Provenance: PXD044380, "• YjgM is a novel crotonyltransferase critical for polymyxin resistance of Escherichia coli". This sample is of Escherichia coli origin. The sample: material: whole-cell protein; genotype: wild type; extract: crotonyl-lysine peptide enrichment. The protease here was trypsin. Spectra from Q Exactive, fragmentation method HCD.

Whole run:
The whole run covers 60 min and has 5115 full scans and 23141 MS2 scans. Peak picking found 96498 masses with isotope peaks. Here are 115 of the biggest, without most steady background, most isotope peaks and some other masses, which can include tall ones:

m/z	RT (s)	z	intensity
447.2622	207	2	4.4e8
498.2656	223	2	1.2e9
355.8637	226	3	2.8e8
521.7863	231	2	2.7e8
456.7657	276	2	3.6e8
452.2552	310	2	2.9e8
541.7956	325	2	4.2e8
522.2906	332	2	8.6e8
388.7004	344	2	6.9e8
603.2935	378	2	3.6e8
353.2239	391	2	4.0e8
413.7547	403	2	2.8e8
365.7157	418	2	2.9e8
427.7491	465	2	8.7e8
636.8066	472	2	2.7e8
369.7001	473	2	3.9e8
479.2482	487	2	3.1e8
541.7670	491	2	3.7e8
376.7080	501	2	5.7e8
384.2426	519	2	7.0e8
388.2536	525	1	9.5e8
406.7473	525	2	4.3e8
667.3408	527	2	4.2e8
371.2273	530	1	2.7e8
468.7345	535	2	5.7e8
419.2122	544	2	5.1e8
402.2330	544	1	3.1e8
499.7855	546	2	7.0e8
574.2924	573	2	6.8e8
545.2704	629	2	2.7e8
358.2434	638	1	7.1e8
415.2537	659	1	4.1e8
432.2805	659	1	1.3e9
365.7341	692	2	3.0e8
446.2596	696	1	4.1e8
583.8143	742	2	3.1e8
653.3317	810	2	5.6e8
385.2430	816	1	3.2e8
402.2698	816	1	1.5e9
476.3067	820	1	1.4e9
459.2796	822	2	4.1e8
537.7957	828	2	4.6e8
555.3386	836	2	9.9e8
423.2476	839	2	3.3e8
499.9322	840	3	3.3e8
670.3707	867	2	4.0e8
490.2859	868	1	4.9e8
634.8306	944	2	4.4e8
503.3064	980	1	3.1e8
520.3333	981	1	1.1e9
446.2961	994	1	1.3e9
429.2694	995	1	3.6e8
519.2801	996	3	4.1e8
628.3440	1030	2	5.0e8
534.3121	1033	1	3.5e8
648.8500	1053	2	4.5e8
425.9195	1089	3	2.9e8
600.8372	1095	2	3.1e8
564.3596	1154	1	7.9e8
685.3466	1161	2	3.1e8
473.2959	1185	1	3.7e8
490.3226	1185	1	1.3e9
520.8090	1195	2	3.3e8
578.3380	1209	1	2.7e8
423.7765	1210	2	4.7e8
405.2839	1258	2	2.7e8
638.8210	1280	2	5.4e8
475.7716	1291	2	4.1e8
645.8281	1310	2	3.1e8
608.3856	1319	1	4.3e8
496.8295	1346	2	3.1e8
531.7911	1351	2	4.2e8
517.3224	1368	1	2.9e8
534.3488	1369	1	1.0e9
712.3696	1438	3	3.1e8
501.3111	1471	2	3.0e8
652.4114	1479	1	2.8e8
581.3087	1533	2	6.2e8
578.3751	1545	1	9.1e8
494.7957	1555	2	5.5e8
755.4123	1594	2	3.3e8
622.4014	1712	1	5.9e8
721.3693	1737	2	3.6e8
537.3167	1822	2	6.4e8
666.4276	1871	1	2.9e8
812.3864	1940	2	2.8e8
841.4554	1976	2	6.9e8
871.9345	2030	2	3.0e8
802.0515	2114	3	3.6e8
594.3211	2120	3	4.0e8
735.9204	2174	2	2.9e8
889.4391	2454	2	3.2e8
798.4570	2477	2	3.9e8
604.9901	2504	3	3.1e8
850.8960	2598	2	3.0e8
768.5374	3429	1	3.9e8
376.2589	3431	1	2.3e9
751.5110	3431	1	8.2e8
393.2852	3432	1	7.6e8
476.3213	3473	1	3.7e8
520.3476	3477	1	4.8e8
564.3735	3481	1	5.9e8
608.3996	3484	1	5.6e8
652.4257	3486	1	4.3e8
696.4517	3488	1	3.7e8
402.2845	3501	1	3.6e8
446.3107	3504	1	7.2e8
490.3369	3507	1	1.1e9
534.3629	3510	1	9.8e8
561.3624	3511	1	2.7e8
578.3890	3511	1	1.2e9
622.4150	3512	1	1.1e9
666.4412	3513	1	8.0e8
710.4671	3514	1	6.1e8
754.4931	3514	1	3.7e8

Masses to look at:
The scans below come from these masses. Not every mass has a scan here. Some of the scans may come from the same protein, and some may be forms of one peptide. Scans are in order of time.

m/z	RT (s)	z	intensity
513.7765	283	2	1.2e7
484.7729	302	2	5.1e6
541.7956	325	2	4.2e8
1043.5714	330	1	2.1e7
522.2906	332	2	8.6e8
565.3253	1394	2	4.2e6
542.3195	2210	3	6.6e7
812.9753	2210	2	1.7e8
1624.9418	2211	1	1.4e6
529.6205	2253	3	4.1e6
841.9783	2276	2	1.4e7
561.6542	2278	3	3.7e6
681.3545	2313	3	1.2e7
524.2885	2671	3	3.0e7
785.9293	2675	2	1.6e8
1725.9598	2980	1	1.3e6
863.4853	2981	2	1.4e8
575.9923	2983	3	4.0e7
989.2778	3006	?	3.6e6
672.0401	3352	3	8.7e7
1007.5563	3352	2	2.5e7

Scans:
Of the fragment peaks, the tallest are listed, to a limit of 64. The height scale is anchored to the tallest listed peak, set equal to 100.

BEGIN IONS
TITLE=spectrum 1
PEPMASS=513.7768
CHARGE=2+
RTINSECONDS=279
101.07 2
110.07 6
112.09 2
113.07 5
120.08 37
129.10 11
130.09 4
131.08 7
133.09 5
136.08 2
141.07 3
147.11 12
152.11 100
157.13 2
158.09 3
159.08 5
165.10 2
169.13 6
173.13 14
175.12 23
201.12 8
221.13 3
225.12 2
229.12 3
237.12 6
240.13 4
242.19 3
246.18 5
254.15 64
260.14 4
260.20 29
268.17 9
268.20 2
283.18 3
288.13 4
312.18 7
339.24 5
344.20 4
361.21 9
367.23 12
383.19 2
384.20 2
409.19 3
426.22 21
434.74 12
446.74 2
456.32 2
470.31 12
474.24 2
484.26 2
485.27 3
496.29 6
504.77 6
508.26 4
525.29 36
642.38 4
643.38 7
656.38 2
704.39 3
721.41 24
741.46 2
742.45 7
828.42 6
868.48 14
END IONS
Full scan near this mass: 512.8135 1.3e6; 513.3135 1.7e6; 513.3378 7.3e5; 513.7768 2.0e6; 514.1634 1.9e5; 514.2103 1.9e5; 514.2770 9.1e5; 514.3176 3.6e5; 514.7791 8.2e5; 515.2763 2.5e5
Candidate: GTFK[Crotonyl]VNHR
ID confidence: 90%
Source protein: DNA-binding protein HU-alpha (hupA, P0ACF2)
Ion assignments:
| m/z | ion |
|---|---|
| 110.07 | imm. H |
| 112.09 | imm. R-NH3 |
| 120.08 | imm. F |
| 131.08 | a2+ |
| 141.07 | b2-H2O+ |
| 158.09 | y1-NH3+ |
| 159.08 | b2+ |
| 175.12 | y1+ |
| 288.13 | b3-H2O+ |
| 312.18 | y2+ |
| 361.21 | y5++ |
| 409.19 | y3-NH3+ |
| 426.22 | y3+ |
| 434.74 | y6++ |
| 484.26 | b4-H2O+ |
| 485.27 | y7++ |
| 504.77 | p-H2O++ |
| 508.26 | y4-NH3+ |
| 525.29 | y4+ |
| 704.39 | y5-NH3+ |
| 721.41 | y5+ |
| 868.48 | y6+ |

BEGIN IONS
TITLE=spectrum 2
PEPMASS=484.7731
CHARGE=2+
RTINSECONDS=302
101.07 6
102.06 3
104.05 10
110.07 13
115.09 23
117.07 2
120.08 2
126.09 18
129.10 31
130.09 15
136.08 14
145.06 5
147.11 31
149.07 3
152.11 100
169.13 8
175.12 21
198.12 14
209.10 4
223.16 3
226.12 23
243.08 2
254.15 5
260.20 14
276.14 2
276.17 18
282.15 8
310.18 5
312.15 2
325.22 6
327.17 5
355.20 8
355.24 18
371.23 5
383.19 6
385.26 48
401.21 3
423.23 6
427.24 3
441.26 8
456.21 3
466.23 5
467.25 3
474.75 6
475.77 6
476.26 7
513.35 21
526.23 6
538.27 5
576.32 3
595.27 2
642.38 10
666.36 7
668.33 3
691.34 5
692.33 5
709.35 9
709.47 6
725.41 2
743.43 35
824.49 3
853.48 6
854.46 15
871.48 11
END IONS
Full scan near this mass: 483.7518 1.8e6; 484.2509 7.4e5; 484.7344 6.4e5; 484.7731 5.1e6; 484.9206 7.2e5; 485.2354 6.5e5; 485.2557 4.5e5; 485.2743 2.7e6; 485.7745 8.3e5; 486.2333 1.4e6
Candidate: PQTGK[Crotonyl]EIK
ID confidence: 90%
Source protein: DNA-binding protein HU-alpha (hupA, P0ACF2)
Ion assignments:
| m/z | ion |
|---|---|
| 101.07 | imm. Q |
| 102.06 | imm. E |
| 129.10 | y1-H2O+ |
| 130.09 | y1-NH3+ |
| 147.11 | y1+ |
| 198.12 | a2+ |
| 226.12 | b2+ |
| 260.20 | y2+ |
| 282.15 | b5-NH3++ |
| 327.17 | b3+ |
| 355.20 | int. TGK[Crotonyl] |
| 371.23 | y3-H2O+ |
| 383.19 | int. GK[Crotonyl]E |
| 427.24 | y7-H2O++ |
| 475.77 | p-H2O++ |
| 476.26 | p-NH3++ |
| 642.38 | y5+ |
| 691.34 | b6-H2O+ |
| 709.35 | b6+ |
| 743.43 | y6+ |
| 853.48 | y7-H2O+ |
| 854.46 | y7-NH3+ |
| 871.48 | y7+ |

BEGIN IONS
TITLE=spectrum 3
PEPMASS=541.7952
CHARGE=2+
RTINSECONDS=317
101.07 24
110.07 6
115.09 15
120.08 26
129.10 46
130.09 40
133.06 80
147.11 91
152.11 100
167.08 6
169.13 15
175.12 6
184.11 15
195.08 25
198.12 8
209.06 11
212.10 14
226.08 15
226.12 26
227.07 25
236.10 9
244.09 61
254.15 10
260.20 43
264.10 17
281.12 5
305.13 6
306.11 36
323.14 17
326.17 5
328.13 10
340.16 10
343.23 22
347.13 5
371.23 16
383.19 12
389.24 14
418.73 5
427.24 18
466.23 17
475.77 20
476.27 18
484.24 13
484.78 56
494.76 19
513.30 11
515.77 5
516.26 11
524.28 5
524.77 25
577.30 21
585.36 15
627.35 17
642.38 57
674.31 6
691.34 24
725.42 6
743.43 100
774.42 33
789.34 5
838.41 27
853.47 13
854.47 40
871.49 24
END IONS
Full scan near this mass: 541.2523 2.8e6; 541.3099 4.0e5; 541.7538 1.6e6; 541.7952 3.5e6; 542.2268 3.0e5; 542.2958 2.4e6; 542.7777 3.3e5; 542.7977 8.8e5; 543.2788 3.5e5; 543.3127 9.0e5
Relative to scan 2, this peptide measures about 114.04 Da heavier. The peaks in common include scan 2's y1+, y2+, y5+, y6+ and y7+. Moved by the same mass: that scan's b2+ to 340.16 (b3+ here).
Candidate: NPQTGK[Crotonyl]EIK
ID confidence: 99%
Source protein: DNA-binding protein HU-alpha (hupA, P0ACF2)
Ion assignments:
| m/z | ion |
|---|---|
| 101.07 | imm. Q |
| 129.10 | y1-H2O+ |
| 130.09 | y1-NH3+ |
| 147.11 | y1+ |
| 184.11 | a2+ |
| 195.08 | b2-NH3+ |
| 198.12 | int. PQ-CO |
| 212.10 | b2+ |
| 226.12 | int. PQ |
| 254.15 | int. GK[Crotonyl] |
| 260.20 | y2+ |
| 323.14 | b3-NH3+ |
| 326.17 | int. K[Crotonyl]E |
| 340.16 | b3+ |
| 371.23 | y3-H2O+ |
| 383.19 | int. GK[Crotonyl]E |
| 389.24 | y3+ |
| 427.24 | y7-H2O++ |
| 475.77 | y8-H2O++ |
| 476.27 | y8-NH3++ |
| 484.24 | int. TGK[Crotonyl]E |
| 484.78 | y8++ |
| 585.36 | y4+ |
| 642.38 | y5+ |
| 725.42 | y6-H2O+ |
| 743.43 | y6+ |
| 853.47 | y7-H2O+ |
| 854.47 | y7-NH3+ |
| 871.49 | y7+ |

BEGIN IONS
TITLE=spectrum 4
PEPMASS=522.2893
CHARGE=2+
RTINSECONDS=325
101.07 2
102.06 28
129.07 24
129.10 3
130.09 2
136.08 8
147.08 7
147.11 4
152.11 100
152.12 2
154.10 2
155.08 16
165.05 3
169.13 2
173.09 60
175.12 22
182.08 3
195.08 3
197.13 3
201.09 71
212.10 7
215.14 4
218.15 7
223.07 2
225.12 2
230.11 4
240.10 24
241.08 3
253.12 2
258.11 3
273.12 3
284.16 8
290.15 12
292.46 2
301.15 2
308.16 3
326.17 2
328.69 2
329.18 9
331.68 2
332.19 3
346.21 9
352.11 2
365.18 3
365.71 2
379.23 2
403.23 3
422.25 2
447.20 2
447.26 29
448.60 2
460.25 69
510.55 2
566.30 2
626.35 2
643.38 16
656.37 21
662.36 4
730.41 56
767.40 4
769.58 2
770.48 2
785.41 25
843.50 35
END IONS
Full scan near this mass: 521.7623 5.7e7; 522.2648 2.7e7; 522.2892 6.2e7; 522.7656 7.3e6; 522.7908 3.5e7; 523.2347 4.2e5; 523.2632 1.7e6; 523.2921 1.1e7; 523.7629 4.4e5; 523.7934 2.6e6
Candidate: AELSK[Crotonyl]TQAK
ID confidence: 99%
Source protein: DNA-binding protein HU-alpha (hupA, P0ACF2)
Ion assignments:
| m/z | ion |
|---|---|
| 101.07 | imm. Q |
| 102.06 | imm. E |
| 129.10 | y1-H2O+ |
| 130.09 | y1-NH3+ |
| 147.11 | y1+ |
| 173.09 | a2+ |
| 201.09 | b2+ |
| 218.15 | y2+ |
| 301.15 | int. TQA |
| 329.18 | y3-NH3+ |
| 346.21 | y3+ |
| 365.71 | y6++ |
| 422.25 | y7++ |
| 447.26 | y4+ |
| 626.35 | y5-NH3+ |
| 643.38 | y5+ |
| 730.41 | y6+ |
| 843.50 | y7+ |

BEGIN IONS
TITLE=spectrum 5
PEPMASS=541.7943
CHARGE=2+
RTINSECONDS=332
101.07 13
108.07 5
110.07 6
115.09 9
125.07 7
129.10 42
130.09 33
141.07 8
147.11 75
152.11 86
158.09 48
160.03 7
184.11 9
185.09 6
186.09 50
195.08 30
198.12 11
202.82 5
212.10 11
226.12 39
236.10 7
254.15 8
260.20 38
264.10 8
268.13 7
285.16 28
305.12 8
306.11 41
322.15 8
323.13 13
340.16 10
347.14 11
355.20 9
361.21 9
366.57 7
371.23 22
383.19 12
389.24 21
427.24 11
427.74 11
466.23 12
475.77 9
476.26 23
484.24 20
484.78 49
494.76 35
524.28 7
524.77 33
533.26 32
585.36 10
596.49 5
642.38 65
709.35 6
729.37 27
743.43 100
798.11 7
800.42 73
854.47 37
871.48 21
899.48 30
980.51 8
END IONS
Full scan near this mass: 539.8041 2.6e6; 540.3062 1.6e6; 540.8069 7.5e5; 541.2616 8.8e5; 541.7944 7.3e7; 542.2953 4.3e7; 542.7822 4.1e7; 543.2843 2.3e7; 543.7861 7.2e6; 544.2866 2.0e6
The same precursor as scan 3 and at about the same time. Shared peaks include scan 3's y1+, y2+, y3+, y4+, y5+, y6+, y7+ and y8++.
Candidate: NPQTGK[Crotonyl]EIK
ID confidence: 99%
Source protein: DNA-binding protein HU-alpha (hupA, P0ACF2)
Ion assignments:
| m/z | ion |
|---|---|
| 101.07 | imm. Q |
| 129.10 | y1-H2O+ |
| 130.09 | y1-NH3+ |
| 147.11 | y1+ |
| 184.11 | a2+ |
| 195.08 | b2-NH3+ |
| 198.12 | int. PQ-CO |
| 212.10 | b2+ |
| 226.12 | int. PQ |
| 254.15 | int. GK[Crotonyl] |
| 260.20 | y2+ |
| 322.15 | b3-H2O+ |
| 323.13 | b3-NH3+ |
| 340.16 | b3+ |
| 355.20 | int. TGK[Crotonyl] |
| 371.23 | y3-H2O+ |
| 383.19 | int. GK[Crotonyl]E |
| 389.24 | y3+ |
| 427.24 | y7-H2O++ |
| 427.74 | y7-NH3++ |
| 475.77 | y8-H2O++ |
| 476.26 | y8-NH3++ |
| 484.24 | int. TGK[Crotonyl]E |
| 484.78 | y8++ |
| 585.36 | y4+ |
| 642.38 | y5+ |
| 709.35 | int. PQTGK[Crotonyl]E |
| 743.43 | y6+ |
| 854.47 | y7-NH3+ |
| 871.48 | y7+ |

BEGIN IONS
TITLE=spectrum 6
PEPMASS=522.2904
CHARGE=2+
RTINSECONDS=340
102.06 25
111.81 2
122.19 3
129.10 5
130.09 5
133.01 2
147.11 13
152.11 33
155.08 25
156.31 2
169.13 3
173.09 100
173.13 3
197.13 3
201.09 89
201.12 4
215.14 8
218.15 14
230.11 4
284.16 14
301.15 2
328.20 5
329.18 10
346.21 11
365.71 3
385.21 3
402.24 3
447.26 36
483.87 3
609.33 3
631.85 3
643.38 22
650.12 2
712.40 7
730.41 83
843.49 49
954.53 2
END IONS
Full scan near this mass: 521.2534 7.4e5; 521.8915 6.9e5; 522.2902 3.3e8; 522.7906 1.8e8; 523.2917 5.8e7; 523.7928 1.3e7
Same precursor as scan 4 and at about the same time. Recurring here: scan 4's y1+, y2+, y3+, y4+, y5+, y6+, y6++ and y7+.
Candidate: AELSK[Crotonyl]TQAK
ID confidence: 99%
Source protein: DNA-binding protein HU-alpha (hupA, P0ACF2)
Ion assignments:
| m/z | ion |
|---|---|
| 102.06 | imm. E |
| 129.10 | y1-H2O+ |
| 130.09 | y1-NH3+ |
| 147.11 | y1+ |
| 173.09 | a2+ |
| 201.09 | b2+ |
| 201.12 | y2-NH3+ |
| 218.15 | y2+ |
| 230.11 | int. TQ |
| 284.16 | int. SK[Crotonyl] |
| 301.15 | int. TQA |
| 328.20 | y3-H2O+ |
| 329.18 | y3-NH3+ |
| 346.21 | y3+ |
| 365.71 | y6++ |
| 385.21 | int. SK[Crotonyl]T |
| 447.26 | y4+ |
| 643.38 | y5+ |
| 712.40 | y6-H2O+ |
| 730.41 | y6+ |
| 843.49 | y7+ |
| 954.53 | y8-H2O+ |

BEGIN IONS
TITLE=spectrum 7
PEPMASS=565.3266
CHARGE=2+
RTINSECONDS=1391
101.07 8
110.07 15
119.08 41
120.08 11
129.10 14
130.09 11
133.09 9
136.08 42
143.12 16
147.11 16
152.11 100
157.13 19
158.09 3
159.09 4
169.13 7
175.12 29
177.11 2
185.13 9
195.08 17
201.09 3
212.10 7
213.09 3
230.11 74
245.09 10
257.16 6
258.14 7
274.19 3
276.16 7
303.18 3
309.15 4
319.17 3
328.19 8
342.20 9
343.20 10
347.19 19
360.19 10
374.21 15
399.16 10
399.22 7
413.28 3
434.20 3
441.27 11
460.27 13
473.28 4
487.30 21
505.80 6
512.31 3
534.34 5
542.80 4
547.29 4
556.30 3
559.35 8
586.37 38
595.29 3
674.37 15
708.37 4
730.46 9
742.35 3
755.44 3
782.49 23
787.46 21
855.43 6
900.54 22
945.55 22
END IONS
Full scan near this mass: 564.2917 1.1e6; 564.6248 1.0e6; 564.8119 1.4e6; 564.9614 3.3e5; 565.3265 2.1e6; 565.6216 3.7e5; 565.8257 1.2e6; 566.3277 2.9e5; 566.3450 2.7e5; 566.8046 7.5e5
Candidate: TQLIDVIAEK
ID confidence: 99%
Source protein: DNA-binding protein HU-alpha (hupA, P0ACF2)
Ion assignments:
| m/z | ion |
|---|---|
| 101.07 | imm. Q |
| 129.10 | y1-H2O+ |
| 130.09 | y1-NH3+ |
| 147.11 | y1+ |
| 212.10 | b2-H2O+ |
| 213.09 | b2-NH3+ |
| 230.11 | b2+ |
| 258.14 | y2-H2O+ |
| 276.16 | y2+ |
| 328.19 | int. IDV |
| 342.20 | int. LID |
| 343.20 | b3+ |
| 347.19 | y3+ |
| 399.22 | int. DVIA |
| 441.27 | int. LIDV |
| 460.27 | y4+ |
| 505.80 | y9-H2O++ |
| 559.35 | y5+ |
| 674.37 | y6+ |
| 787.46 | y7+ |
| 900.54 | y8+ |

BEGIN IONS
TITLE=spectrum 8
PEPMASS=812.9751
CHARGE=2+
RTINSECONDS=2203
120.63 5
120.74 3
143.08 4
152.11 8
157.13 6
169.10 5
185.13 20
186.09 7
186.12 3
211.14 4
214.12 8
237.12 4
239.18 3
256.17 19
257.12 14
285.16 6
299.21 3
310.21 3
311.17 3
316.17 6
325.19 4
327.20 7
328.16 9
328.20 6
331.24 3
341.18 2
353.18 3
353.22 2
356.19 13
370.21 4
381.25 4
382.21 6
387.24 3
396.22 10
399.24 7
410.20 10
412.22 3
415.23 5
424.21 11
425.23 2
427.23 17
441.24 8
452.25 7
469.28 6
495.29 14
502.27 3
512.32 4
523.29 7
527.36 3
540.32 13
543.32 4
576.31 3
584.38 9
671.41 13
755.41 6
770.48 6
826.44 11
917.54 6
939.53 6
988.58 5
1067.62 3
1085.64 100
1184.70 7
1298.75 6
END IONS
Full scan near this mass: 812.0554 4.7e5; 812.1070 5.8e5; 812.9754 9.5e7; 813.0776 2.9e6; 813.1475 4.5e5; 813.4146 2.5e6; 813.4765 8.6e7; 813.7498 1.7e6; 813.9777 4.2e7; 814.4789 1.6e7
Candidate: IAAANVPAFVSGK[Crotonyl]ALK
ID confidence: 90%
Other possibilities: IAAANVPAFVSGKALK[Crotonyl] (confidence 10%)
Source protein: DNA-binding protein HU-alpha (hupA, P0ACF2)
Ion assignments (top candidate):
| m/z | ion |
|---|---|
| 143.08 | int. AA |
| 157.13 | a2+ |
| 169.10 | int. PA |
| 185.13 | b2+ |
| 186.09 | int. AN |
| 186.12 | int. NV-CO |
| 214.12 | int. NV |
| 256.17 | b3+ |
| 257.12 | int. AAN |
| 285.16 | int. ANV |
| 299.21 | a4+ |
| 311.17 | int. NVP |
| 316.17 | int. PAF |
| 325.19 | int. GK[Crotonyl]A |
| 327.20 | b4+ |
| 328.16 | int. AAAN |
| 331.24 | y3+ |
| 341.18 | int. SGK[Crotonyl] |
| 356.19 | int. AANV |
| 381.25 | int. K[Crotonyl]AL |
| 382.21 | int. ANVP |
| 412.22 | int. SGK[Crotonyl]A |
| 415.23 | int. VPAF |
| 441.24 | b5+ |
| 502.27 | int. PAFVS |
| 512.32 | a6+ |
| 523.29 | b6-NH3+ |
| 527.36 | y4+ |
| 540.32 | b6+ |
| 543.32 | y10++ |
| 584.38 | y5+ |
| 671.41 | y6+ |
| 770.48 | y7+ |
| 917.54 | y8+ |
| 988.58 | y9+ |
| 1067.62 | y10-H2O+ |
| 1085.64 | y10+ |
| 1184.70 | y11+ |
| 1298.75 | y12+ |

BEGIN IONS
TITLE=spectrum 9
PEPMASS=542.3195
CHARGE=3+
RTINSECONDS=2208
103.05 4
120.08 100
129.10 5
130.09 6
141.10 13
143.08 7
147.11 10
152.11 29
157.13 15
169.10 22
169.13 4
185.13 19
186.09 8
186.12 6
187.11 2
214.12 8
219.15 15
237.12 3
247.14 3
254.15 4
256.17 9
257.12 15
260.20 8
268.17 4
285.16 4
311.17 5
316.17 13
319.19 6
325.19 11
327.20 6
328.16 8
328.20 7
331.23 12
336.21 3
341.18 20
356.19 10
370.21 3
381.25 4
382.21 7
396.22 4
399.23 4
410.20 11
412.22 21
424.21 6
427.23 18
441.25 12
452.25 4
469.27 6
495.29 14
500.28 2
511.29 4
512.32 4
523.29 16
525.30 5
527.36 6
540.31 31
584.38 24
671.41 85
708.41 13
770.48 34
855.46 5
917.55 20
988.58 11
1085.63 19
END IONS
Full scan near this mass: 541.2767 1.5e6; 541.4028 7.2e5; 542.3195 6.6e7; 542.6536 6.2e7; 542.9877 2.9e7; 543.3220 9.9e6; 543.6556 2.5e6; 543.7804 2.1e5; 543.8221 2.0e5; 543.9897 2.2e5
Same neutral mass as scan 8, in a different charge state and at about the same time. The peaks in common include that scan's y3+, y4+, y5+, y6+, y7+, y8+, y9+ and y10+.
Candidate: IAAANVPAFVSGK[Crotonyl]ALK
ID confidence: 99%
Source protein: DNA-binding protein HU-alpha (hupA, P0ACF2)
Ion assignments:
| m/z | ion |
|---|---|
| 120.08 | imm. F |
| 129.10 | y1-H2O+ |
| 130.09 | y1-NH3+ |
| 141.10 | int. PA-CO |
| 143.08 | int. AA |
| 147.11 | y1+ |
| 157.13 | a2+ |
| 169.10 | int. PA |
| 185.13 | b2+ |
| 186.09 | int. AN |
| 186.12 | int. NV-CO |
| 187.11 | int. VS |
| 214.12 | int. NV |
| 219.15 | int. FV-CO |
| 247.14 | int. FV |
| 254.15 | int. GK[Crotonyl] |
| 256.17 | b3+ |
| 257.12 | int. AAN |
| 260.20 | y2+ |
| 268.17 | int. K[Crotonyl]A |
| 285.16 | int. ANV |
| 311.17 | int. NVP |
| 316.17 | int. PAF |
| 325.19 | int. GK[Crotonyl]A |
| 327.20 | b4+ |
| 328.16 | int. AAAN |
| 331.23 | y3+ |
| 336.21 | y6++ |
| 341.18 | int. SGK[Crotonyl] |
| 356.19 | int. AANV |
| 381.25 | int. K[Crotonyl]AL |
| 382.21 | int. ANVP |
| 412.22 | int. SGK[Crotonyl]A |
| 441.25 | b5+ |
| 512.32 | a6+ |
| 523.29 | b6-NH3+ |
| 527.36 | y4+ |
| 540.31 | b6+ |
| 584.38 | y5+ |
| 671.41 | y6+ |
| 708.41 | b8+ |
| 770.48 | y7+ |
| 917.55 | y8+ |
| 988.58 | y9+ |
| 1085.63 | y10+ |

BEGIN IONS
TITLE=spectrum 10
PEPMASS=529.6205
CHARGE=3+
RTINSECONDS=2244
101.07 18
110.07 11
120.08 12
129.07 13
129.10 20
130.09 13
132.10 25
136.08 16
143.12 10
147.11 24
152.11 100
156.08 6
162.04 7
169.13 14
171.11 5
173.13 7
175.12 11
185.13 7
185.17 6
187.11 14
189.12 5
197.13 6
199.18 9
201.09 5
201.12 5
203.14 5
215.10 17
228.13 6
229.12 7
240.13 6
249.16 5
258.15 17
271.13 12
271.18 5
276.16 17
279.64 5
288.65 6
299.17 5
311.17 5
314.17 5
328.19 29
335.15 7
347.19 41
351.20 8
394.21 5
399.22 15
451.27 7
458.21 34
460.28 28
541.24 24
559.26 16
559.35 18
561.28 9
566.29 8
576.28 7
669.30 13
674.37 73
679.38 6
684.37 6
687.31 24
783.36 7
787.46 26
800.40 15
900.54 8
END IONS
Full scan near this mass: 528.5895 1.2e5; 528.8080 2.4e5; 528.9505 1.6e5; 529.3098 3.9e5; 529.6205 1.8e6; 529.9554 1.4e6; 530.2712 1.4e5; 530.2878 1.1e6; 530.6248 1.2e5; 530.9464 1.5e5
Compared with scan 7, the neutral mass is about 457.20 Da heavier. The peaks in common include scan 7's y1+, y2+, y3+, y4+, y5+, y6+, y7+ and y8+. Moved by the same mass: scan 7's b2+ to 687.31 (b5+ here), b3+ to 800.40 (b6+ here).
Candidate: M[Oxidation]NK[Crotonyl]TQLIDVIAEK
ID confidence: 99%
Source protein: DNA-binding protein HU-alpha (hupA, P0ACF2)
Ion assignments:
| m/z | ion |
|---|---|
| 101.07 | imm. Q |
| 129.10 | y1-H2O+ |
| 130.09 | y1-NH3+ |
| 147.11 | y1+ |
| 185.13 | int. IA |
| 187.11 | int. DV-CO |
| 201.09 | int. AE |
| 201.12 | int. ID-CO |
| 215.10 | int. DV |
| 229.12 | int. ID |
| 258.15 | y2-H2O+ |
| 271.13 | b4-H2O++ |
| 276.16 | y2+ |
| 311.17 | int. NK[Crotonyl] |
| 314.17 | int. IAE |
| 328.19 | int. IDV |
| 335.15 | b5-H2O++ |
| 347.19 | y3+ |
| 394.21 | b3-CH4SO+ |
| 399.22 | int. DVIA |
| 458.21 | b3+ |
| 460.28 | y4+ |
| 541.24 | b4-H2O+ |
| 559.26 | b4+ |
| 559.35 | y5+ |
| 669.30 | b5-H2O+ |
| 674.37 | y6+ |
| 687.31 | b5+ |
| 787.46 | y7+ |
| 800.40 | b6+ |
| 900.54 | y8+ |

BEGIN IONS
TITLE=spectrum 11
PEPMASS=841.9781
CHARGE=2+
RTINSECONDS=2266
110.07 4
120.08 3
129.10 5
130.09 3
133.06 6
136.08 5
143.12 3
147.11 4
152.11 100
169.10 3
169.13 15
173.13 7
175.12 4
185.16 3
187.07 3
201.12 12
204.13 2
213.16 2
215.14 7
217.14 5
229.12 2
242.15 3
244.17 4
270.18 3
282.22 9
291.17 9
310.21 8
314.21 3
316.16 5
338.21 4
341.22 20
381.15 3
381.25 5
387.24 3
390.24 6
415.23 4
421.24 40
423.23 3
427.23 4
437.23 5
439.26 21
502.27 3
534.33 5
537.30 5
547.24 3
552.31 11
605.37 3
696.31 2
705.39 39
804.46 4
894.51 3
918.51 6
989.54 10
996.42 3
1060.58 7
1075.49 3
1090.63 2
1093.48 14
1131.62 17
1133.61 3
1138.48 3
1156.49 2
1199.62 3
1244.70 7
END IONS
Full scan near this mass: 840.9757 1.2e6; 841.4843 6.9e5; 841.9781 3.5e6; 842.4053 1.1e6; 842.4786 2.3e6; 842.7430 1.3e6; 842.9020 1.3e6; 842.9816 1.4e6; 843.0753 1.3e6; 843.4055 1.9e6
Candidate: EIK[Crotonyl]IAAANVPAFVSGK
ID confidence: 99%
Source protein: DNA-binding protein HU-alpha (hupA, P0ACF2)
Ion assignments:
| m/z | ion |
|---|---|
| 120.08 | imm. F |
| 129.10 | y1-H2O+ |
| 130.09 | y1-NH3+ |
| 147.11 | y1+ |
| 204.13 | y2+ |
| 215.14 | a2+ |
| 291.17 | y3+ |
| 316.16 | int. PAF |
| 381.25 | int. K[Crotonyl]IA |
| 390.24 | y4+ |
| 415.23 | int. VPAF |
| 421.24 | b3-H2O+ |
| 439.26 | b3+ |
| 502.27 | int. PAFVS |
| 534.33 | b4-H2O+ |
| 537.30 | y5+ |
| 605.37 | b5-H2O+ |
| 705.39 | y7+ |
| 804.46 | y8+ |
| 918.51 | y9+ |
| 989.54 | y10+ |
| 1060.58 | y11+ |
| 1131.62 | y12+ |
| 1244.70 | y13+ |

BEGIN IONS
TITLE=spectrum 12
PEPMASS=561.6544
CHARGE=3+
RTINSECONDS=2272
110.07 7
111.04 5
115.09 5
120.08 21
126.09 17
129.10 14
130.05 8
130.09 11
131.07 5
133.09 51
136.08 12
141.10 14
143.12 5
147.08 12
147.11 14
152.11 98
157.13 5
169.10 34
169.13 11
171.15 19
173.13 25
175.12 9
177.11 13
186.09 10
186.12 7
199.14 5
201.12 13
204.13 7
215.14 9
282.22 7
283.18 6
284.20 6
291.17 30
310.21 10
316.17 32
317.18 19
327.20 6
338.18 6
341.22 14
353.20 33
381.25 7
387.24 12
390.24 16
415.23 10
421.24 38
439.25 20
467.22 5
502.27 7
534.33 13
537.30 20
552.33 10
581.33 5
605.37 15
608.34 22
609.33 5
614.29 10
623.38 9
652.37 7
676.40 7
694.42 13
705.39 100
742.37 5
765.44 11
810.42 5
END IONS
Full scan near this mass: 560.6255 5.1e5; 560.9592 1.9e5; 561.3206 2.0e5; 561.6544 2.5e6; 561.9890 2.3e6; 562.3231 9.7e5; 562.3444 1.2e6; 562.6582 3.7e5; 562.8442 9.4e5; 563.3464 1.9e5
Same neutral mass as scan 11, at another charge and at about the same time. The peaks in common include that scan's b3+, y1+, y2+, y3+, y4+, y5+ and y7+.
Candidate: EIK[Crotonyl]IAAANVPAFVSGK
ID confidence: 99%
Source protein: DNA-binding protein HU-alpha (hupA, P0ACF2)
Ion assignments:
| m/z | ion |
|---|---|
| 120.08 | imm. F |
| 129.10 | y1-H2O+ |
| 130.09 | y1-NH3+ |
| 141.10 | int. PA-CO |
| 147.11 | y1+ |
| 169.10 | int. PA |
| 186.09 | int. AN |
| 186.12 | y2-H2O+ |
| 204.13 | y2+ |
| 215.14 | a2+ |
| 282.22 | int. IK[Crotonyl]-CO |
| 291.17 | y3+ |
| 310.21 | int. IK[Crotonyl] |
| 316.17 | int. PAF |
| 327.20 | int. IAAA |
| 353.20 | y7++ |
| 381.25 | int. K[Crotonyl]IA |
| 390.24 | y4+ |
| 415.23 | int. VPAF |
| 421.24 | b3-H2O+ |
| 439.25 | b3+ |
| 502.27 | int. PAFVS |
| 534.33 | b4-H2O+ |
| 537.30 | y5+ |
| 552.33 | b4+ |
| 605.37 | b5-H2O+ |
| 608.34 | y6+ |
| 623.38 | b5+ |
| 676.40 | b6-H2O+ |
| 694.42 | b6+ |
| 705.39 | y7+ |
| 765.44 | b7+ |

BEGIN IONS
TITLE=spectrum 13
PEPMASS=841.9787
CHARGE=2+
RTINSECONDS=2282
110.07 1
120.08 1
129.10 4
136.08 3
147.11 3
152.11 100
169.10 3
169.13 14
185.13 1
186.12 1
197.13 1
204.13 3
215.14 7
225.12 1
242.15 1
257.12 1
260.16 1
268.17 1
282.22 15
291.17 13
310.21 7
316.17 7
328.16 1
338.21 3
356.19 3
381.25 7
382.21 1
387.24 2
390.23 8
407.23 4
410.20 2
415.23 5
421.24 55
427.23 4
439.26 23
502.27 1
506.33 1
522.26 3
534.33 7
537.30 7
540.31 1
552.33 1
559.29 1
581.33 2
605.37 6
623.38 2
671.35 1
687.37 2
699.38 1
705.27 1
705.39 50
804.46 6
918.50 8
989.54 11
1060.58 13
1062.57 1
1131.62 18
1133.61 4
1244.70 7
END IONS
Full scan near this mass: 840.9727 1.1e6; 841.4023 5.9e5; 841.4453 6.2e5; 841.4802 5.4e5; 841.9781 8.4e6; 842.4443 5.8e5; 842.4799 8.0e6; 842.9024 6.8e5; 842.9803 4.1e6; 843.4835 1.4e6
The same precursor as scan 11 and at about the same time. The peaks in common include that scan's y5+, y7+, y8+, y9+, y10+, y11+, y12+ and y13+.
Candidate: EIK[Crotonyl]IAAANVPAFVSGK
ID confidence: 99%
Source protein: DNA-binding protein HU-alpha (hupA, P0ACF2)
Ion assignments:
| m/z | ion |
|---|---|
| 120.08 | imm. F |
| 129.10 | y1-H2O+ |
| 147.11 | y1+ |
| 169.10 | int. PA |
| 169.13 | int. VP-CO |
| 185.13 | int. IA |
| 186.12 | y2-H2O+ |
| 197.13 | int. VP |
| 204.13 | y2+ |
| 215.14 | a2+ |
| 225.12 | b2-H2O+ |
| 257.12 | int. AAN |
| 268.17 | int. VPA |
| 282.22 | int. IK[Crotonyl]-CO |
| 291.17 | y3+ |
| 310.21 | int. IK[Crotonyl] |
| 316.17 | int. PAF |
| 328.16 | int. AAAN |
| 356.19 | int. AANV |
| 381.25 | int. K[Crotonyl]IA |
| 382.21 | int. ANVP |
| 390.23 | y4+ |
| 415.23 | int. VPAF |
| 421.24 | b3-H2O+ |
| 439.26 | b3+ |
| 502.27 | int. PAFVS |
| 534.33 | b4-H2O+ |
| 537.30 | y5+ |
| 552.33 | b4+ |
| 559.29 | int. PAFVSG |
| 605.37 | b5-H2O+ |
| 623.38 | b5+ |
| 705.39 | y7+ |
| 804.46 | y8+ |
| 918.50 | y9+ |
| 989.54 | y10+ |
| 1060.58 | y11+ |
| 1131.62 | y12+ |
| 1244.70 | y13+ |

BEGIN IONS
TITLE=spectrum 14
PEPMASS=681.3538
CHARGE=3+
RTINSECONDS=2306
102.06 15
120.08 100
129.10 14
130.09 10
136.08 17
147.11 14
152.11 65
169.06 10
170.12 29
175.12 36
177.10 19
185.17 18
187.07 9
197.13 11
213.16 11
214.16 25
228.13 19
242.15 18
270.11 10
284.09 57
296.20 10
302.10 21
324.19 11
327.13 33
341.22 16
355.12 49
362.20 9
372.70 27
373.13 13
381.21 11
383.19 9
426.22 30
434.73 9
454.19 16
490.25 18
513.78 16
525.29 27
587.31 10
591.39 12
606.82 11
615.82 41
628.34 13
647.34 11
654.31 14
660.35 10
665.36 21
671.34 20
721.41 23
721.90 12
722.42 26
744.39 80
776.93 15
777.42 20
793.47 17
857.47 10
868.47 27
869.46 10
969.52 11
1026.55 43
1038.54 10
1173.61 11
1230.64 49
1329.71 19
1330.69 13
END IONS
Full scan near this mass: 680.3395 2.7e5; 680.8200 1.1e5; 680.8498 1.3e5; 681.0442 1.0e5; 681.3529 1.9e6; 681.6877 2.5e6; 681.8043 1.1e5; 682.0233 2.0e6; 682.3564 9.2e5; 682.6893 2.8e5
Compared with scan 1, this peptide measures about 1015.50 Da heavier. Shared peaks include scan 1's y1+, y3+, y4+, y5+ and y6+.
Candidate: EGDAVQLVGFGTFK[Crotonyl]VNHR
ID confidence: 99%
Source protein: DNA-binding protein HU-alpha (hupA, P0ACF2)
Ion assignments:
| m/z | ion |
|---|---|
| 102.06 | a1+ |
| 120.08 | imm. F |
| 169.06 | b2-H2O+ |
| 175.12 | y1+ |
| 185.17 | int. LV-CO |
| 187.07 | b2+ |
| 213.16 | int. LV |
| 214.16 | int. QL-CO |
| 228.13 | int. VQ |
| 242.15 | int. QL |
| 284.09 | b3-H2O+ |
| 296.20 | int. K[Crotonyl]V |
| 302.10 | b3+ |
| 341.22 | int. VQL |
| 355.12 | b4-H2O+ |
| 373.13 | b4+ |
| 426.22 | y3+ |
| 454.19 | b5-H2O+ |
| 513.78 | y8++ |
| 525.29 | y4+ |
| 587.31 | y9++ |
| 606.82 | y10-H2O++ |
| 615.82 | y10++ |
| 665.36 | y11++ |
| 721.41 | y5+ |
| 721.90 | y12++ |
| 776.93 | y13-H2O++ |
| 777.42 | y13-NH3++ |
| 868.47 | y6+ |
| 969.52 | y7+ |
| 1026.55 | y8+ |
| 1173.61 | y9+ |
| 1230.64 | y10+ |
| 1329.71 | y11+ |

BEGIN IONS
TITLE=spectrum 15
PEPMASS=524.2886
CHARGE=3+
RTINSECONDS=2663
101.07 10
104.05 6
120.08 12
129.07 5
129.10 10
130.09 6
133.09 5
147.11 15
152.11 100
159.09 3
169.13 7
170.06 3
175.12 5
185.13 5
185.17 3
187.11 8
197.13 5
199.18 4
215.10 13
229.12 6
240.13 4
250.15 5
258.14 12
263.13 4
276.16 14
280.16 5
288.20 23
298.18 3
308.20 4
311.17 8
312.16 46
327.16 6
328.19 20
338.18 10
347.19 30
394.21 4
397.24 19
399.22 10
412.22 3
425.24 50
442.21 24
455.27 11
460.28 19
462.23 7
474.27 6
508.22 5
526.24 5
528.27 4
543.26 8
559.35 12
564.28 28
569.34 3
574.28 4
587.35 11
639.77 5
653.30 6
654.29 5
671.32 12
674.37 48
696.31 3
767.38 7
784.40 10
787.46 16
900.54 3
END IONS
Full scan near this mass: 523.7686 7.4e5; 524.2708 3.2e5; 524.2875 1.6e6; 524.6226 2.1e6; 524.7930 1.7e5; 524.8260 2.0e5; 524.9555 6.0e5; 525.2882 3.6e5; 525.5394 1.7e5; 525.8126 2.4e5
Compared with scan 10, this peptide measures about 16.00 Da lighter. The peaks in common include scan 10's y1+, y2+, y3+, y4+, y5+, y6+, y7+ and y8+. Moved by the same mass: that scan's b3+ to 442.21, b4+ to 543.26, b5+ to 671.32, b6+ to 784.40.
Candidate: MNK[Crotonyl]TQLIDVIAEK
ID confidence: 99%
Source protein: DNA-binding protein HU-alpha (hupA, P0ACF2)
Ion assignments:
| m/z | ion |
|---|---|
| 101.07 | imm. Q |
| 104.05 | imm. M |
| 129.10 | y1-H2O+ |
| 130.09 | y1-NH3+ |
| 147.11 | y1+ |
| 258.14 | y2-H2O+ |
| 263.13 | b4-H2O++ |
| 276.16 | y2+ |
| 327.16 | b5-H2O++ |
| 328.19 | int. IDV |
| 347.19 | y3+ |
| 394.21 | int. NK[Crotonyl]T-H2O |
| 399.22 | int. DVIA |
| 412.22 | int. NK[Crotonyl]T |
| 442.21 | b3+ |
| 460.28 | y4+ |
| 543.26 | b4+ |
| 559.35 | y5+ |
| 654.29 | b5-NH3+ |
| 671.32 | b5+ |
| 674.37 | y6+ |
| 767.38 | b6-NH3+ |
| 784.40 | b6+ |
| 787.46 | y7+ |
| 900.54 | y8+ |

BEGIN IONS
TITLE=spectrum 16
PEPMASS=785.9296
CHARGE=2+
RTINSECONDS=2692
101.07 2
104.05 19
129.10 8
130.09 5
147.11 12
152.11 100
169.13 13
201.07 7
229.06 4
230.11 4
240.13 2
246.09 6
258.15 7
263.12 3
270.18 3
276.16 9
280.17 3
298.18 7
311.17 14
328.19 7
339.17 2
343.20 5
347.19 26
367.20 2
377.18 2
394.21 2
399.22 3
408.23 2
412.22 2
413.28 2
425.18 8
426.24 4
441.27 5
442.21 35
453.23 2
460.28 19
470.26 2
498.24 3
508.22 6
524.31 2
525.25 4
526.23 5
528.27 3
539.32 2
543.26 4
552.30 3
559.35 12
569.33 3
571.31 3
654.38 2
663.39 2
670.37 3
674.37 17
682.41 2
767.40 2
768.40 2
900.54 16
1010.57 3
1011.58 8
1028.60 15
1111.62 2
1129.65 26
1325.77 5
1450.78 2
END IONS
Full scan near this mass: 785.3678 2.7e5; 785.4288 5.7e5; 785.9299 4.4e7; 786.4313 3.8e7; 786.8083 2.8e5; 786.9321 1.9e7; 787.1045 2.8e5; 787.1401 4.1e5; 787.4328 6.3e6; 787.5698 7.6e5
Same neutral mass as scan 15, in a different charge state and at about the same time. Recurring here: that scan's b4+, y1+, y2+, y3+, y4+, y5+, y6+ and y8+.
Candidate: MNK[Crotonyl]TQLIDVIAEK
ID confidence: 99%
Source protein: DNA-binding protein HU-alpha (hupA, P0ACF2)
Ion assignments:
| m/z | ion |
|---|---|
| 101.07 | imm. Q |
| 104.05 | imm. M |
| 129.10 | y1-H2O+ |
| 130.09 | y1-NH3+ |
| 147.11 | y1+ |
| 229.06 | b2-NH3+ |
| 230.11 | int. TQ |
| 246.09 | b2+ |
| 258.15 | y2-H2O+ |
| 270.18 | int. K[Crotonyl]T-CO |
| 276.16 | y2+ |
| 280.17 | int. K[Crotonyl]T-H2O |
| 298.18 | int. K[Crotonyl]T |
| 311.17 | int. NK[Crotonyl] |
| 328.19 | int. IDV |
| 343.20 | int. TQL |
| 347.19 | y3+ |
| 394.21 | int. NK[Crotonyl]T-H2O |
| 399.22 | int. DVIA |
| 408.23 | int. K[Crotonyl]TQ-H2O |
| 412.22 | int. NK[Crotonyl]T |
| 425.18 | b3-NH3+ |
| 426.24 | int. K[Crotonyl]TQ |
| 441.27 | int. LIDV |
| 442.21 | b3+ |
| 460.28 | y4+ |
| 470.26 | int. QLID |
| 525.25 | b4-H2O+ |
| 526.23 | b4-NH3+ |
| 539.32 | int. K[Crotonyl]TQL |
| 543.26 | b4+ |
| 559.35 | y5+ |
| 654.38 | y11-H2O++ |
| 663.39 | y11++ |
| 674.37 | y6+ |
| 900.54 | y8+ |
| 1011.58 | y9-NH3+ |
| 1028.60 | y9+ |
| 1129.65 | y10+ |
| 1325.77 | y11+ |

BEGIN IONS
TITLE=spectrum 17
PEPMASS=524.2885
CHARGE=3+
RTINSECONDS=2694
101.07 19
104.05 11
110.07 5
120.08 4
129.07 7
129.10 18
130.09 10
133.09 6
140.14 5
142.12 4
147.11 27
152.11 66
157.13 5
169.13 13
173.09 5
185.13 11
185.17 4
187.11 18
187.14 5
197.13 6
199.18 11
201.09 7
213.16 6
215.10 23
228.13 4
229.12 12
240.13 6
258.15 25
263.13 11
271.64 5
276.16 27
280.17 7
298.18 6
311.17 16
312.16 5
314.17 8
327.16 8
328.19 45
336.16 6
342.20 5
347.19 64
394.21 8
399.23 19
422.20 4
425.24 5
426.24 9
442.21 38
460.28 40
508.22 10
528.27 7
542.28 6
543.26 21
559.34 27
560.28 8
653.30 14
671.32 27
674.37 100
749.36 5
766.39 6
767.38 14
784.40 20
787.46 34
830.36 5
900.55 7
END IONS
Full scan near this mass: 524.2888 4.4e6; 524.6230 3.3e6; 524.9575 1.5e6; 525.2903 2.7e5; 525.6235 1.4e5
The same precursor as scan 15. The peaks in common include scan 15's y1+, y2+, y3+, y4+, y5+, y6+, y7+ and y8+.
Candidate: MNK[Crotonyl]TQLIDVIAEK
ID confidence: 99%
Source protein: DNA-binding protein HU-alpha (hupA, P0ACF2)
Ion assignments:
| m/z | ion |
|---|---|
| 101.07 | imm. Q |
| 104.05 | imm. M |
| 129.10 | y1-H2O+ |
| 130.09 | y1-NH3+ |
| 147.11 | y1+ |
| 157.13 | int. IA-CO |
| 173.09 | int. AE-CO |
| 185.13 | int. IA |
| 185.17 | int. VI-CO |
| 187.11 | int. DV-CO |
| 201.09 | int. AE |
| 213.16 | int. VI |
| 215.10 | int. DV |
| 229.12 | int. ID |
| 258.15 | y2-H2O+ |
| 263.13 | b4-H2O++ |
| 276.16 | y2+ |
| 280.17 | int. K[Crotonyl]T-H2O |
| 298.18 | int. K[Crotonyl]T |
| 311.17 | int. NK[Crotonyl] |
| 327.16 | b5-H2O++ |
| 328.19 | int. IDV |
| 336.16 | b5++ |
| 342.20 | int. LID |
| 347.19 | y3+ |
| 399.23 | int. DVIA |
| 426.24 | int. K[Crotonyl]TQ |
| 442.21 | b3+ |
| 460.28 | y4+ |
| 543.26 | b4+ |
| 559.34 | y5+ |
| 671.32 | b5+ |
| 674.37 | y6+ |
| 766.39 | b6-H2O+ |
| 767.38 | b6-NH3+ |
| 784.40 | b6+ |
| 787.46 | y7+ |
| 900.55 | y8+ |

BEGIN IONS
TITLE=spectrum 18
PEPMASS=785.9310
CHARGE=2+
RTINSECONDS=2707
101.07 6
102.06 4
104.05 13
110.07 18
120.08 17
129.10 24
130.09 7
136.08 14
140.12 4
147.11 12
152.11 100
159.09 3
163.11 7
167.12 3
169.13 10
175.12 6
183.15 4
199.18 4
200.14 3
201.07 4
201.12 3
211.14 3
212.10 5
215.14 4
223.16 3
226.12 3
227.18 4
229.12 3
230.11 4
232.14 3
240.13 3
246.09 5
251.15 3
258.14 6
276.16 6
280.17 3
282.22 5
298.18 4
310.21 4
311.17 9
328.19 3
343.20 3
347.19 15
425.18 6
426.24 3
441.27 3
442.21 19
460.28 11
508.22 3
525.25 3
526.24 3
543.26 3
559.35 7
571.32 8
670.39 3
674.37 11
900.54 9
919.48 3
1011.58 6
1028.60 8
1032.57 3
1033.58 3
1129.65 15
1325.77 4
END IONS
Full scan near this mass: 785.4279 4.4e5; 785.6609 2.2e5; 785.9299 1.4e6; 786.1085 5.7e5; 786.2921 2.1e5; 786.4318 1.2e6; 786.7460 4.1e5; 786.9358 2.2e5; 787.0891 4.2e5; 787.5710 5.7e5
The same precursor as scan 16 and at about the same time. The peaks in common include that scan's y3+, y4+, y5+, y6+, y8+, y9+, y10+ and y11+.
Candidate: MNK[Crotonyl]TQLIDVIAEK
ID confidence: 99%
Source protein: DNA-binding protein HU-alpha (hupA, P0ACF2)
Ion assignments:
| m/z | ion |
|---|---|
| 101.07 | imm. Q |
| 102.06 | imm. E |
| 104.05 | imm. M |
| 129.10 | y1-H2O+ |
| 130.09 | y1-NH3+ |
| 147.11 | y1+ |
| 246.09 | b2+ |
| 258.14 | y2-H2O+ |
| 276.16 | y2+ |
| 343.20 | int. TQL |
| 347.19 | y3+ |
| 425.18 | b3-NH3+ |
| 441.27 | int. LIDV |
| 442.21 | b3+ |
| 460.28 | y4+ |
| 525.25 | b4-H2O+ |
| 526.24 | b4-NH3+ |
| 543.26 | b4+ |
| 559.35 | y5+ |
| 674.37 | y6+ |
| 900.54 | y8+ |
| 1011.58 | y9-NH3+ |
| 1028.60 | y9+ |
| 1129.65 | y10+ |
| 1325.77 | y11+ |

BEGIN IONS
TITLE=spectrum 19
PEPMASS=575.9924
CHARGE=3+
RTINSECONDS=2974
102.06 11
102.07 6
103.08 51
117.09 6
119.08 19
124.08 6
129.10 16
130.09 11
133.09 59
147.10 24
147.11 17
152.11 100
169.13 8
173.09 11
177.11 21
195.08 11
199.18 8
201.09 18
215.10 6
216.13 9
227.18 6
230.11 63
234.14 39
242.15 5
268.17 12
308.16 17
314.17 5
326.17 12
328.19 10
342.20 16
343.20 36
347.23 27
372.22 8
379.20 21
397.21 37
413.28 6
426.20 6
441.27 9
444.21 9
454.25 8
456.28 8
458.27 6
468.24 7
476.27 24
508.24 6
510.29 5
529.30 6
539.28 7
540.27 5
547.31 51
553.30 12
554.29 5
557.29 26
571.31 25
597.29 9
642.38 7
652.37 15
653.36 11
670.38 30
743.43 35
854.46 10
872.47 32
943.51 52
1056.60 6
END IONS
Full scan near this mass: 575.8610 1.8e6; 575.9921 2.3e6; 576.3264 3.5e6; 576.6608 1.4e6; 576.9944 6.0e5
Compared with scan 7, this peptide measures about 596.32 Da heavier. The peaks in common include that scan's b2+, b3+ and y1+. Shifted by that mass: scan 7's y2+ to 872.47 (y7+ here), y3+ to 943.51 (y8+ here), y4+ to 1056.60 (y9+ here).
Candidate: TQLIDVIAEK[Crotonyl]AELSK
ID confidence: 99%
Source protein: DNA-binding protein HU-alpha (hupA, P0ACF2)
Ion assignments:
| m/z | ion |
|---|---|
| 102.06 | imm. E |
| 129.10 | y1-H2O+ |
| 130.09 | y1-NH3+ |
| 147.11 | y1+ |
| 173.09 | int. AE-CO |
| 199.18 | int. LI-CO |
| 201.09 | int. AE |
| 215.10 | int. DV |
| 216.13 | y2-H2O+ |
| 227.18 | int. LI |
| 230.11 | b2+ |
| 234.14 | y2+ |
| 242.15 | int. QL |
| 268.17 | int. K[Crotonyl]A |
| 314.17 | int. IAE |
| 326.17 | b3-NH3+ |
| 328.19 | int. IDV |
| 342.20 | int. LID |
| 343.20 | b3+ |
| 347.23 | y3+ |
| 372.22 | y6++ |
| 379.20 | int. AEK[Crotonyl]-H2O |
| 397.21 | int. AEK[Crotonyl] |
| 441.27 | int. LIDV |
| 456.28 | b4+ |
| 468.24 | int. AEK[Crotonyl]A |
| 476.27 | y4+ |
| 529.30 | y5-H2O+ |
| 547.31 | y5+ |
| 553.30 | b5-H2O+ |
| 554.29 | b5-NH3+ |
| 571.31 | b5+ |
| 642.38 | a6+ |
| 652.37 | b6-H2O+ |
| 670.38 | b6+ |
| 743.43 | y6+ |
| 854.46 | y7-H2O+ |
| 872.47 | y7+ |
| 943.51 | y8+ |
| 1056.60 | y9+ |

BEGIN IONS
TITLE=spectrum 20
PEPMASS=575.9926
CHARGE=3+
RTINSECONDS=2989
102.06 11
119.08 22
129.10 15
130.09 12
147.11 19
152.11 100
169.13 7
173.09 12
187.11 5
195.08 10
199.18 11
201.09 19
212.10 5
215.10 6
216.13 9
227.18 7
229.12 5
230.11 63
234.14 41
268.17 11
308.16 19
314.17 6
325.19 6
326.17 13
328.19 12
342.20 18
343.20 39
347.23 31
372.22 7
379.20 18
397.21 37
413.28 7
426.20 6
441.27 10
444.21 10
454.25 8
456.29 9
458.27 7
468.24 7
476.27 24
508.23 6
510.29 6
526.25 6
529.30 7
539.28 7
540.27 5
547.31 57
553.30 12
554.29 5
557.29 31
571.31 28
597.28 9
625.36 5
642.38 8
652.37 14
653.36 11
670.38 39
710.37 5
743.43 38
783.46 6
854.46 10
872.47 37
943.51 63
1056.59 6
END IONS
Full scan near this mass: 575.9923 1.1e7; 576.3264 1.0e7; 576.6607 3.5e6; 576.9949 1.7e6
Same precursor as scan 19 and at about the same time. Shared peaks include scan 19's y3+, y4+, y5+, y6+, y6++, y7+, y8+ and y9+.
Candidate: TQLIDVIAEK[Crotonyl]AELSK
ID confidence: 99%
Source protein: DNA-binding protein HU-alpha (hupA, P0ACF2)
Ion assignments:
| m/z | ion |
|---|---|
| 102.06 | imm. E |
| 129.10 | y1-H2O+ |
| 130.09 | y1-NH3+ |
| 147.11 | y1+ |
| 173.09 | int. AE-CO |
| 187.11 | int. DV-CO |
| 199.18 | int. LI-CO |
| 201.09 | int. AE |
| 212.10 | b2-H2O+ |
| 215.10 | int. DV |
| 216.13 | y2-H2O+ |
| 227.18 | int. LI |
| 229.12 | int. ID |
| 230.11 | b2+ |
| 234.14 | y2+ |
| 268.17 | int. K[Crotonyl]A |
| 314.17 | int. IAE |
| 325.19 | b3-H2O+ |
| 326.17 | b3-NH3+ |
| 328.19 | int. IDV |
| 342.20 | int. LID |
| 343.20 | b3+ |
| 347.23 | y3+ |
| 372.22 | y6++ |
| 379.20 | int. AEK[Crotonyl]-H2O |
| 397.21 | int. AEK[Crotonyl] |
| 441.27 | int. LIDV |
| 456.29 | b4+ |
| 468.24 | int. AEK[Crotonyl]A |
| 476.27 | y4+ |
| 526.25 | int. EK[Crotonyl]AE |
| 529.30 | y5-H2O+ |
| 547.31 | y5+ |
| 553.30 | b5-H2O+ |
| 554.29 | b5-NH3+ |
| 571.31 | b5+ |
| 642.38 | a6+ |
| 652.37 | b6-H2O+ |
| 670.38 | b6+ |
| 743.43 | y6+ |
| 783.46 | b7+ |
| 854.46 | y7-H2O+ |
| 872.47 | y7+ |
| 943.51 | y8+ |
| 1056.59 | y9+ |

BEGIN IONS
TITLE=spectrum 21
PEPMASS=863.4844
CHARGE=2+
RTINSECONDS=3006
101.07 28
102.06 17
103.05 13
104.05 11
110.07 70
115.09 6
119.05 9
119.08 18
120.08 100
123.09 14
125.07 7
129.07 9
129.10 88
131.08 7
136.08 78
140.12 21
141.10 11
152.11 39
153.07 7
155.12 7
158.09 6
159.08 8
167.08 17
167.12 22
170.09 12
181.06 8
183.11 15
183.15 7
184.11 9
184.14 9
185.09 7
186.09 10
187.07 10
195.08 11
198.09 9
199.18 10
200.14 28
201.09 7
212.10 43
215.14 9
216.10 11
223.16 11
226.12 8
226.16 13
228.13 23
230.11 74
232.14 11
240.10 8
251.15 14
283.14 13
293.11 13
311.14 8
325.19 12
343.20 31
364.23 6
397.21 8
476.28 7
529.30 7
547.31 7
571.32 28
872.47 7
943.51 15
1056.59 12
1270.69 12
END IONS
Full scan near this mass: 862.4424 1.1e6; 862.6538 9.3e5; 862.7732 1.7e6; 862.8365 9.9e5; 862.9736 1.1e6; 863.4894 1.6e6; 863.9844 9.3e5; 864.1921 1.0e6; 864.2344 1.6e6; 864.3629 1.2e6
Same neutral mass as scan 19, in a different charge state. The peaks in common include that scan's b2+, b3+, y4+, y5+, y7+, y8+ and y9+.
Candidate: TQLIDVIAEK[Crotonyl]AELSK
ID confidence: 98%
Source protein: DNA-binding protein HU-alpha (hupA, P0ACF2)
Ion assignments:
| m/z | ion |
|---|---|
| 101.07 | imm. Q |
| 102.06 | imm. E |
| 129.10 | y1-H2O+ |
| 212.10 | b2-H2O+ |
| 230.11 | b2+ |
| 325.19 | b3-H2O+ |
| 343.20 | b3+ |
| 476.28 | y4+ |
| 529.30 | y5-H2O+ |
| 547.31 | y5+ |
| 872.47 | y7+ |
| 943.51 | y8+ |
| 1056.59 | y9+ |
| 1270.69 | y11+ |

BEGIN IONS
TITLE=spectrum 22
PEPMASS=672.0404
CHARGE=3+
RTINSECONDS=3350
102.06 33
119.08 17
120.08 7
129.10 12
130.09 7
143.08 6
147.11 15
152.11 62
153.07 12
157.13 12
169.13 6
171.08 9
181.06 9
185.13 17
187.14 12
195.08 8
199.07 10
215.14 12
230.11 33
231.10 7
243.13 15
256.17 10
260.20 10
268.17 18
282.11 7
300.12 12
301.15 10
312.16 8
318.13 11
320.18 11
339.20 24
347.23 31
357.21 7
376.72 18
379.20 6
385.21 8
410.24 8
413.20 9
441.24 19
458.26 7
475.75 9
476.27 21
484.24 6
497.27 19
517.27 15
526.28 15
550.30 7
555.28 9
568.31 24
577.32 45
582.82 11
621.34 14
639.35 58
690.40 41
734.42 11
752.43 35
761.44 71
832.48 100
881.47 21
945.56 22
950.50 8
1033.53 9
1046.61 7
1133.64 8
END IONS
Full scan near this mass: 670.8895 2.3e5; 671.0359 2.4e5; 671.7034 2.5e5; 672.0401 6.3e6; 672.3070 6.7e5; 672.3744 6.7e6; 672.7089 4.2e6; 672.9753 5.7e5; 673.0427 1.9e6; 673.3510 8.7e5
Candidate: TQAK[Crotonyl]AALESTLAAITESLK
ID confidence: 99%
Source protein: DNA-binding protein HU-alpha (hupA, P0ACF2)
Ion assignments:
| m/z | ion |
|---|---|
| 102.06 | imm. E |
| 129.10 | y1-H2O+ |
| 130.09 | y1-NH3+ |
| 143.08 | int. AA |
| 147.11 | y1+ |
| 157.13 | int. AL-CO |
| 185.13 | int. AL |
| 187.14 | int. TL-CO |
| 215.14 | int. TL |
| 230.11 | b2+ |
| 231.10 | int. TE |
| 243.13 | int. LE |
| 256.17 | int. AAL |
| 260.20 | y2+ |
| 268.17 | int. AK[Crotonyl] |
| 300.12 | int. EST-H2O |
| 301.15 | b3+ |
| 318.13 | int. EST |
| 320.18 | b6++ |
| 339.20 | int. AK[Crotonyl]A |
| 347.23 | y3+ |
| 357.21 | int. TLAA |
| 376.72 | b7++ |
| 385.21 | int. AALE |
| 410.24 | int. AK[Crotonyl]AA |
| 441.24 | b8++ |
| 458.26 | y4-H2O+ |
| 475.75 | b9-H2O++ |
| 476.27 | y4+ |
| 497.27 | b4+ |
| 526.28 | b10-H2O++ |
| 550.30 | b5-H2O+ |
| 568.31 | b5+ |
| 577.32 | y5+ |
| 582.82 | b11-H2O++ |
| 621.34 | b6-H2O+ |
| 639.35 | b6+ |
| 690.40 | y6+ |
| 734.42 | b7-H2O+ |
| 752.43 | b7+ |
| 761.44 | y7+ |
| 832.48 | y8+ |
| 881.47 | b8+ |
| 945.56 | y9+ |
| 950.50 | b9-H2O+ |
| 1046.61 | y10+ |
| 1133.64 | y11+ |

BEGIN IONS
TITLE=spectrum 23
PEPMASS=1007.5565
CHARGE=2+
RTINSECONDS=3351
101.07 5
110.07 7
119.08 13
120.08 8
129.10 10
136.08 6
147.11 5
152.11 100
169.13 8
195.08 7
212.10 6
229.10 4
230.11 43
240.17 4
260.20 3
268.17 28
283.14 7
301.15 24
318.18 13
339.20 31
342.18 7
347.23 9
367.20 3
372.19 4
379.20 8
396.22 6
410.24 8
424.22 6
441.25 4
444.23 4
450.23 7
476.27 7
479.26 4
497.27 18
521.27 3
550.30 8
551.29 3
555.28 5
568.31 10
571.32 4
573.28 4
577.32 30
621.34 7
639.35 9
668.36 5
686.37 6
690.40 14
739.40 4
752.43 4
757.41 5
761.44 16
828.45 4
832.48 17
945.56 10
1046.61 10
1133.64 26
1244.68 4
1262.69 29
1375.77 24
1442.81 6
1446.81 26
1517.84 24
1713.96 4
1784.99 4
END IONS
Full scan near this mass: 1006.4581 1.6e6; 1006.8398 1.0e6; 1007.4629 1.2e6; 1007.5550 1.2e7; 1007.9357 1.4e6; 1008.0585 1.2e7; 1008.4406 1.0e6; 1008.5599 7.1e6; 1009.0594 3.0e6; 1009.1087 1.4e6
The same neutral mass as scan 22, in a different charge state and at about the same time. Shared peaks include that scan's y4+, y5+, y6+, y7+, y8+, y9+, y10+ and y11+.
Candidate: TQAK[Crotonyl]AALESTLAAITESLK
ID confidence: 99%
Source protein: DNA-binding protein HU-alpha (hupA, P0ACF2)
Ion assignments:
| m/z | ion |
|---|---|
| 101.07 | imm. Q |
| 129.10 | y1-H2O+ |
| 147.11 | y1+ |
| 212.10 | b2-H2O+ |
| 230.11 | b2+ |
| 240.17 | int. AK[Crotonyl]-CO |
| 260.20 | y2+ |
| 268.17 | int. AK[Crotonyl] |
| 283.14 | b3-H2O+ |
| 301.15 | b3+ |
| 339.20 | int. AK[Crotonyl]A |
| 347.23 | y3+ |
| 396.22 | int. QAK[Crotonyl] |
| 410.24 | int. AK[Crotonyl]AA |
| 476.27 | y4+ |
| 479.26 | b4-H2O+ |
| 497.27 | b4+ |
| 550.30 | b5-H2O+ |
| 568.31 | b5+ |
| 577.32 | y5+ |
| 621.34 | b6-H2O+ |
| 639.35 | b6+ |
| 690.40 | y6+ |
| 752.43 | b7+ |
| 761.44 | y7+ |
| 832.48 | y8+ |
| 945.56 | y9+ |
| 1046.61 | y10+ |
| 1133.64 | y11+ |
| 1244.68 | y12-H2O+ |
| 1262.69 | y12+ |
| 1375.77 | y13+ |
| 1446.81 | y14+ |
| 1517.84 | y15+ |
| 1713.96 | y16+ |
| 1784.99 | y17+ |

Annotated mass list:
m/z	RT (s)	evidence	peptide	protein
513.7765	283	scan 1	GTFK[Crotonyl]VNHR	hupA
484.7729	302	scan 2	PQTGK[Crotonyl]EIK	hupA
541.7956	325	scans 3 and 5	NPQTGK[Crotonyl]EIK	hupA
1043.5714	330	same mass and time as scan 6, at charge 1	AELSK[Crotonyl]TQAK	hupA
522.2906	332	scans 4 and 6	AELSK[Crotonyl]TQAK	hupA
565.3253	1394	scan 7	TQLIDVIAEK	hupA
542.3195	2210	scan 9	IAAANVPAFVSGK[Crotonyl]ALK	hupA
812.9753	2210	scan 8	IAAANVPAFVSGK[Crotonyl]ALK (site uncertain)	hupA
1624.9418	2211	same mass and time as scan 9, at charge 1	IAAANVPAFVSGK[Crotonyl]ALK	hupA
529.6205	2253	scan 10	M[Oxidation]NK[Crotonyl]TQLIDVIAEK	hupA
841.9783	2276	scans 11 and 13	EIK[Crotonyl]IAAANVPAFVSGK	hupA
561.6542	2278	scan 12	EIK[Crotonyl]IAAANVPAFVSGK	hupA
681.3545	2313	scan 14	EGDAVQLVGFGTFK[Crotonyl]VNHR	hupA
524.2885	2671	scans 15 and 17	MNK[Crotonyl]TQLIDVIAEK	hupA
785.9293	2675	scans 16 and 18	MNK[Crotonyl]TQLIDVIAEK	hupA
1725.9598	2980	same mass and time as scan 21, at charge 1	TQLIDVIAEK[Crotonyl]AELSK	hupA
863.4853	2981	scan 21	TQLIDVIAEK[Crotonyl]AELSK	hupA
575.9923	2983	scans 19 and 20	TQLIDVIAEK[Crotonyl]AELSK	hupA
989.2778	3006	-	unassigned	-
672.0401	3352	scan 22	TQAK[Crotonyl]AALESTLAAITESLK	hupA
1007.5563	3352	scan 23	TQAK[Crotonyl]AALESTLAAITESLK	hupA

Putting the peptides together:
- Scans 1, 2, 3, 4, 5, 6, 7, 8, 9, 10, 11, 12, 13, 14, 15, 16, 17, 18, 19, 20, 21, 22 and 23: 11 peptides of DNA-binding protein HU-alpha (hupA, P0ACF2). These scans cover residues 1-55 and 62-86 of its 90 residues.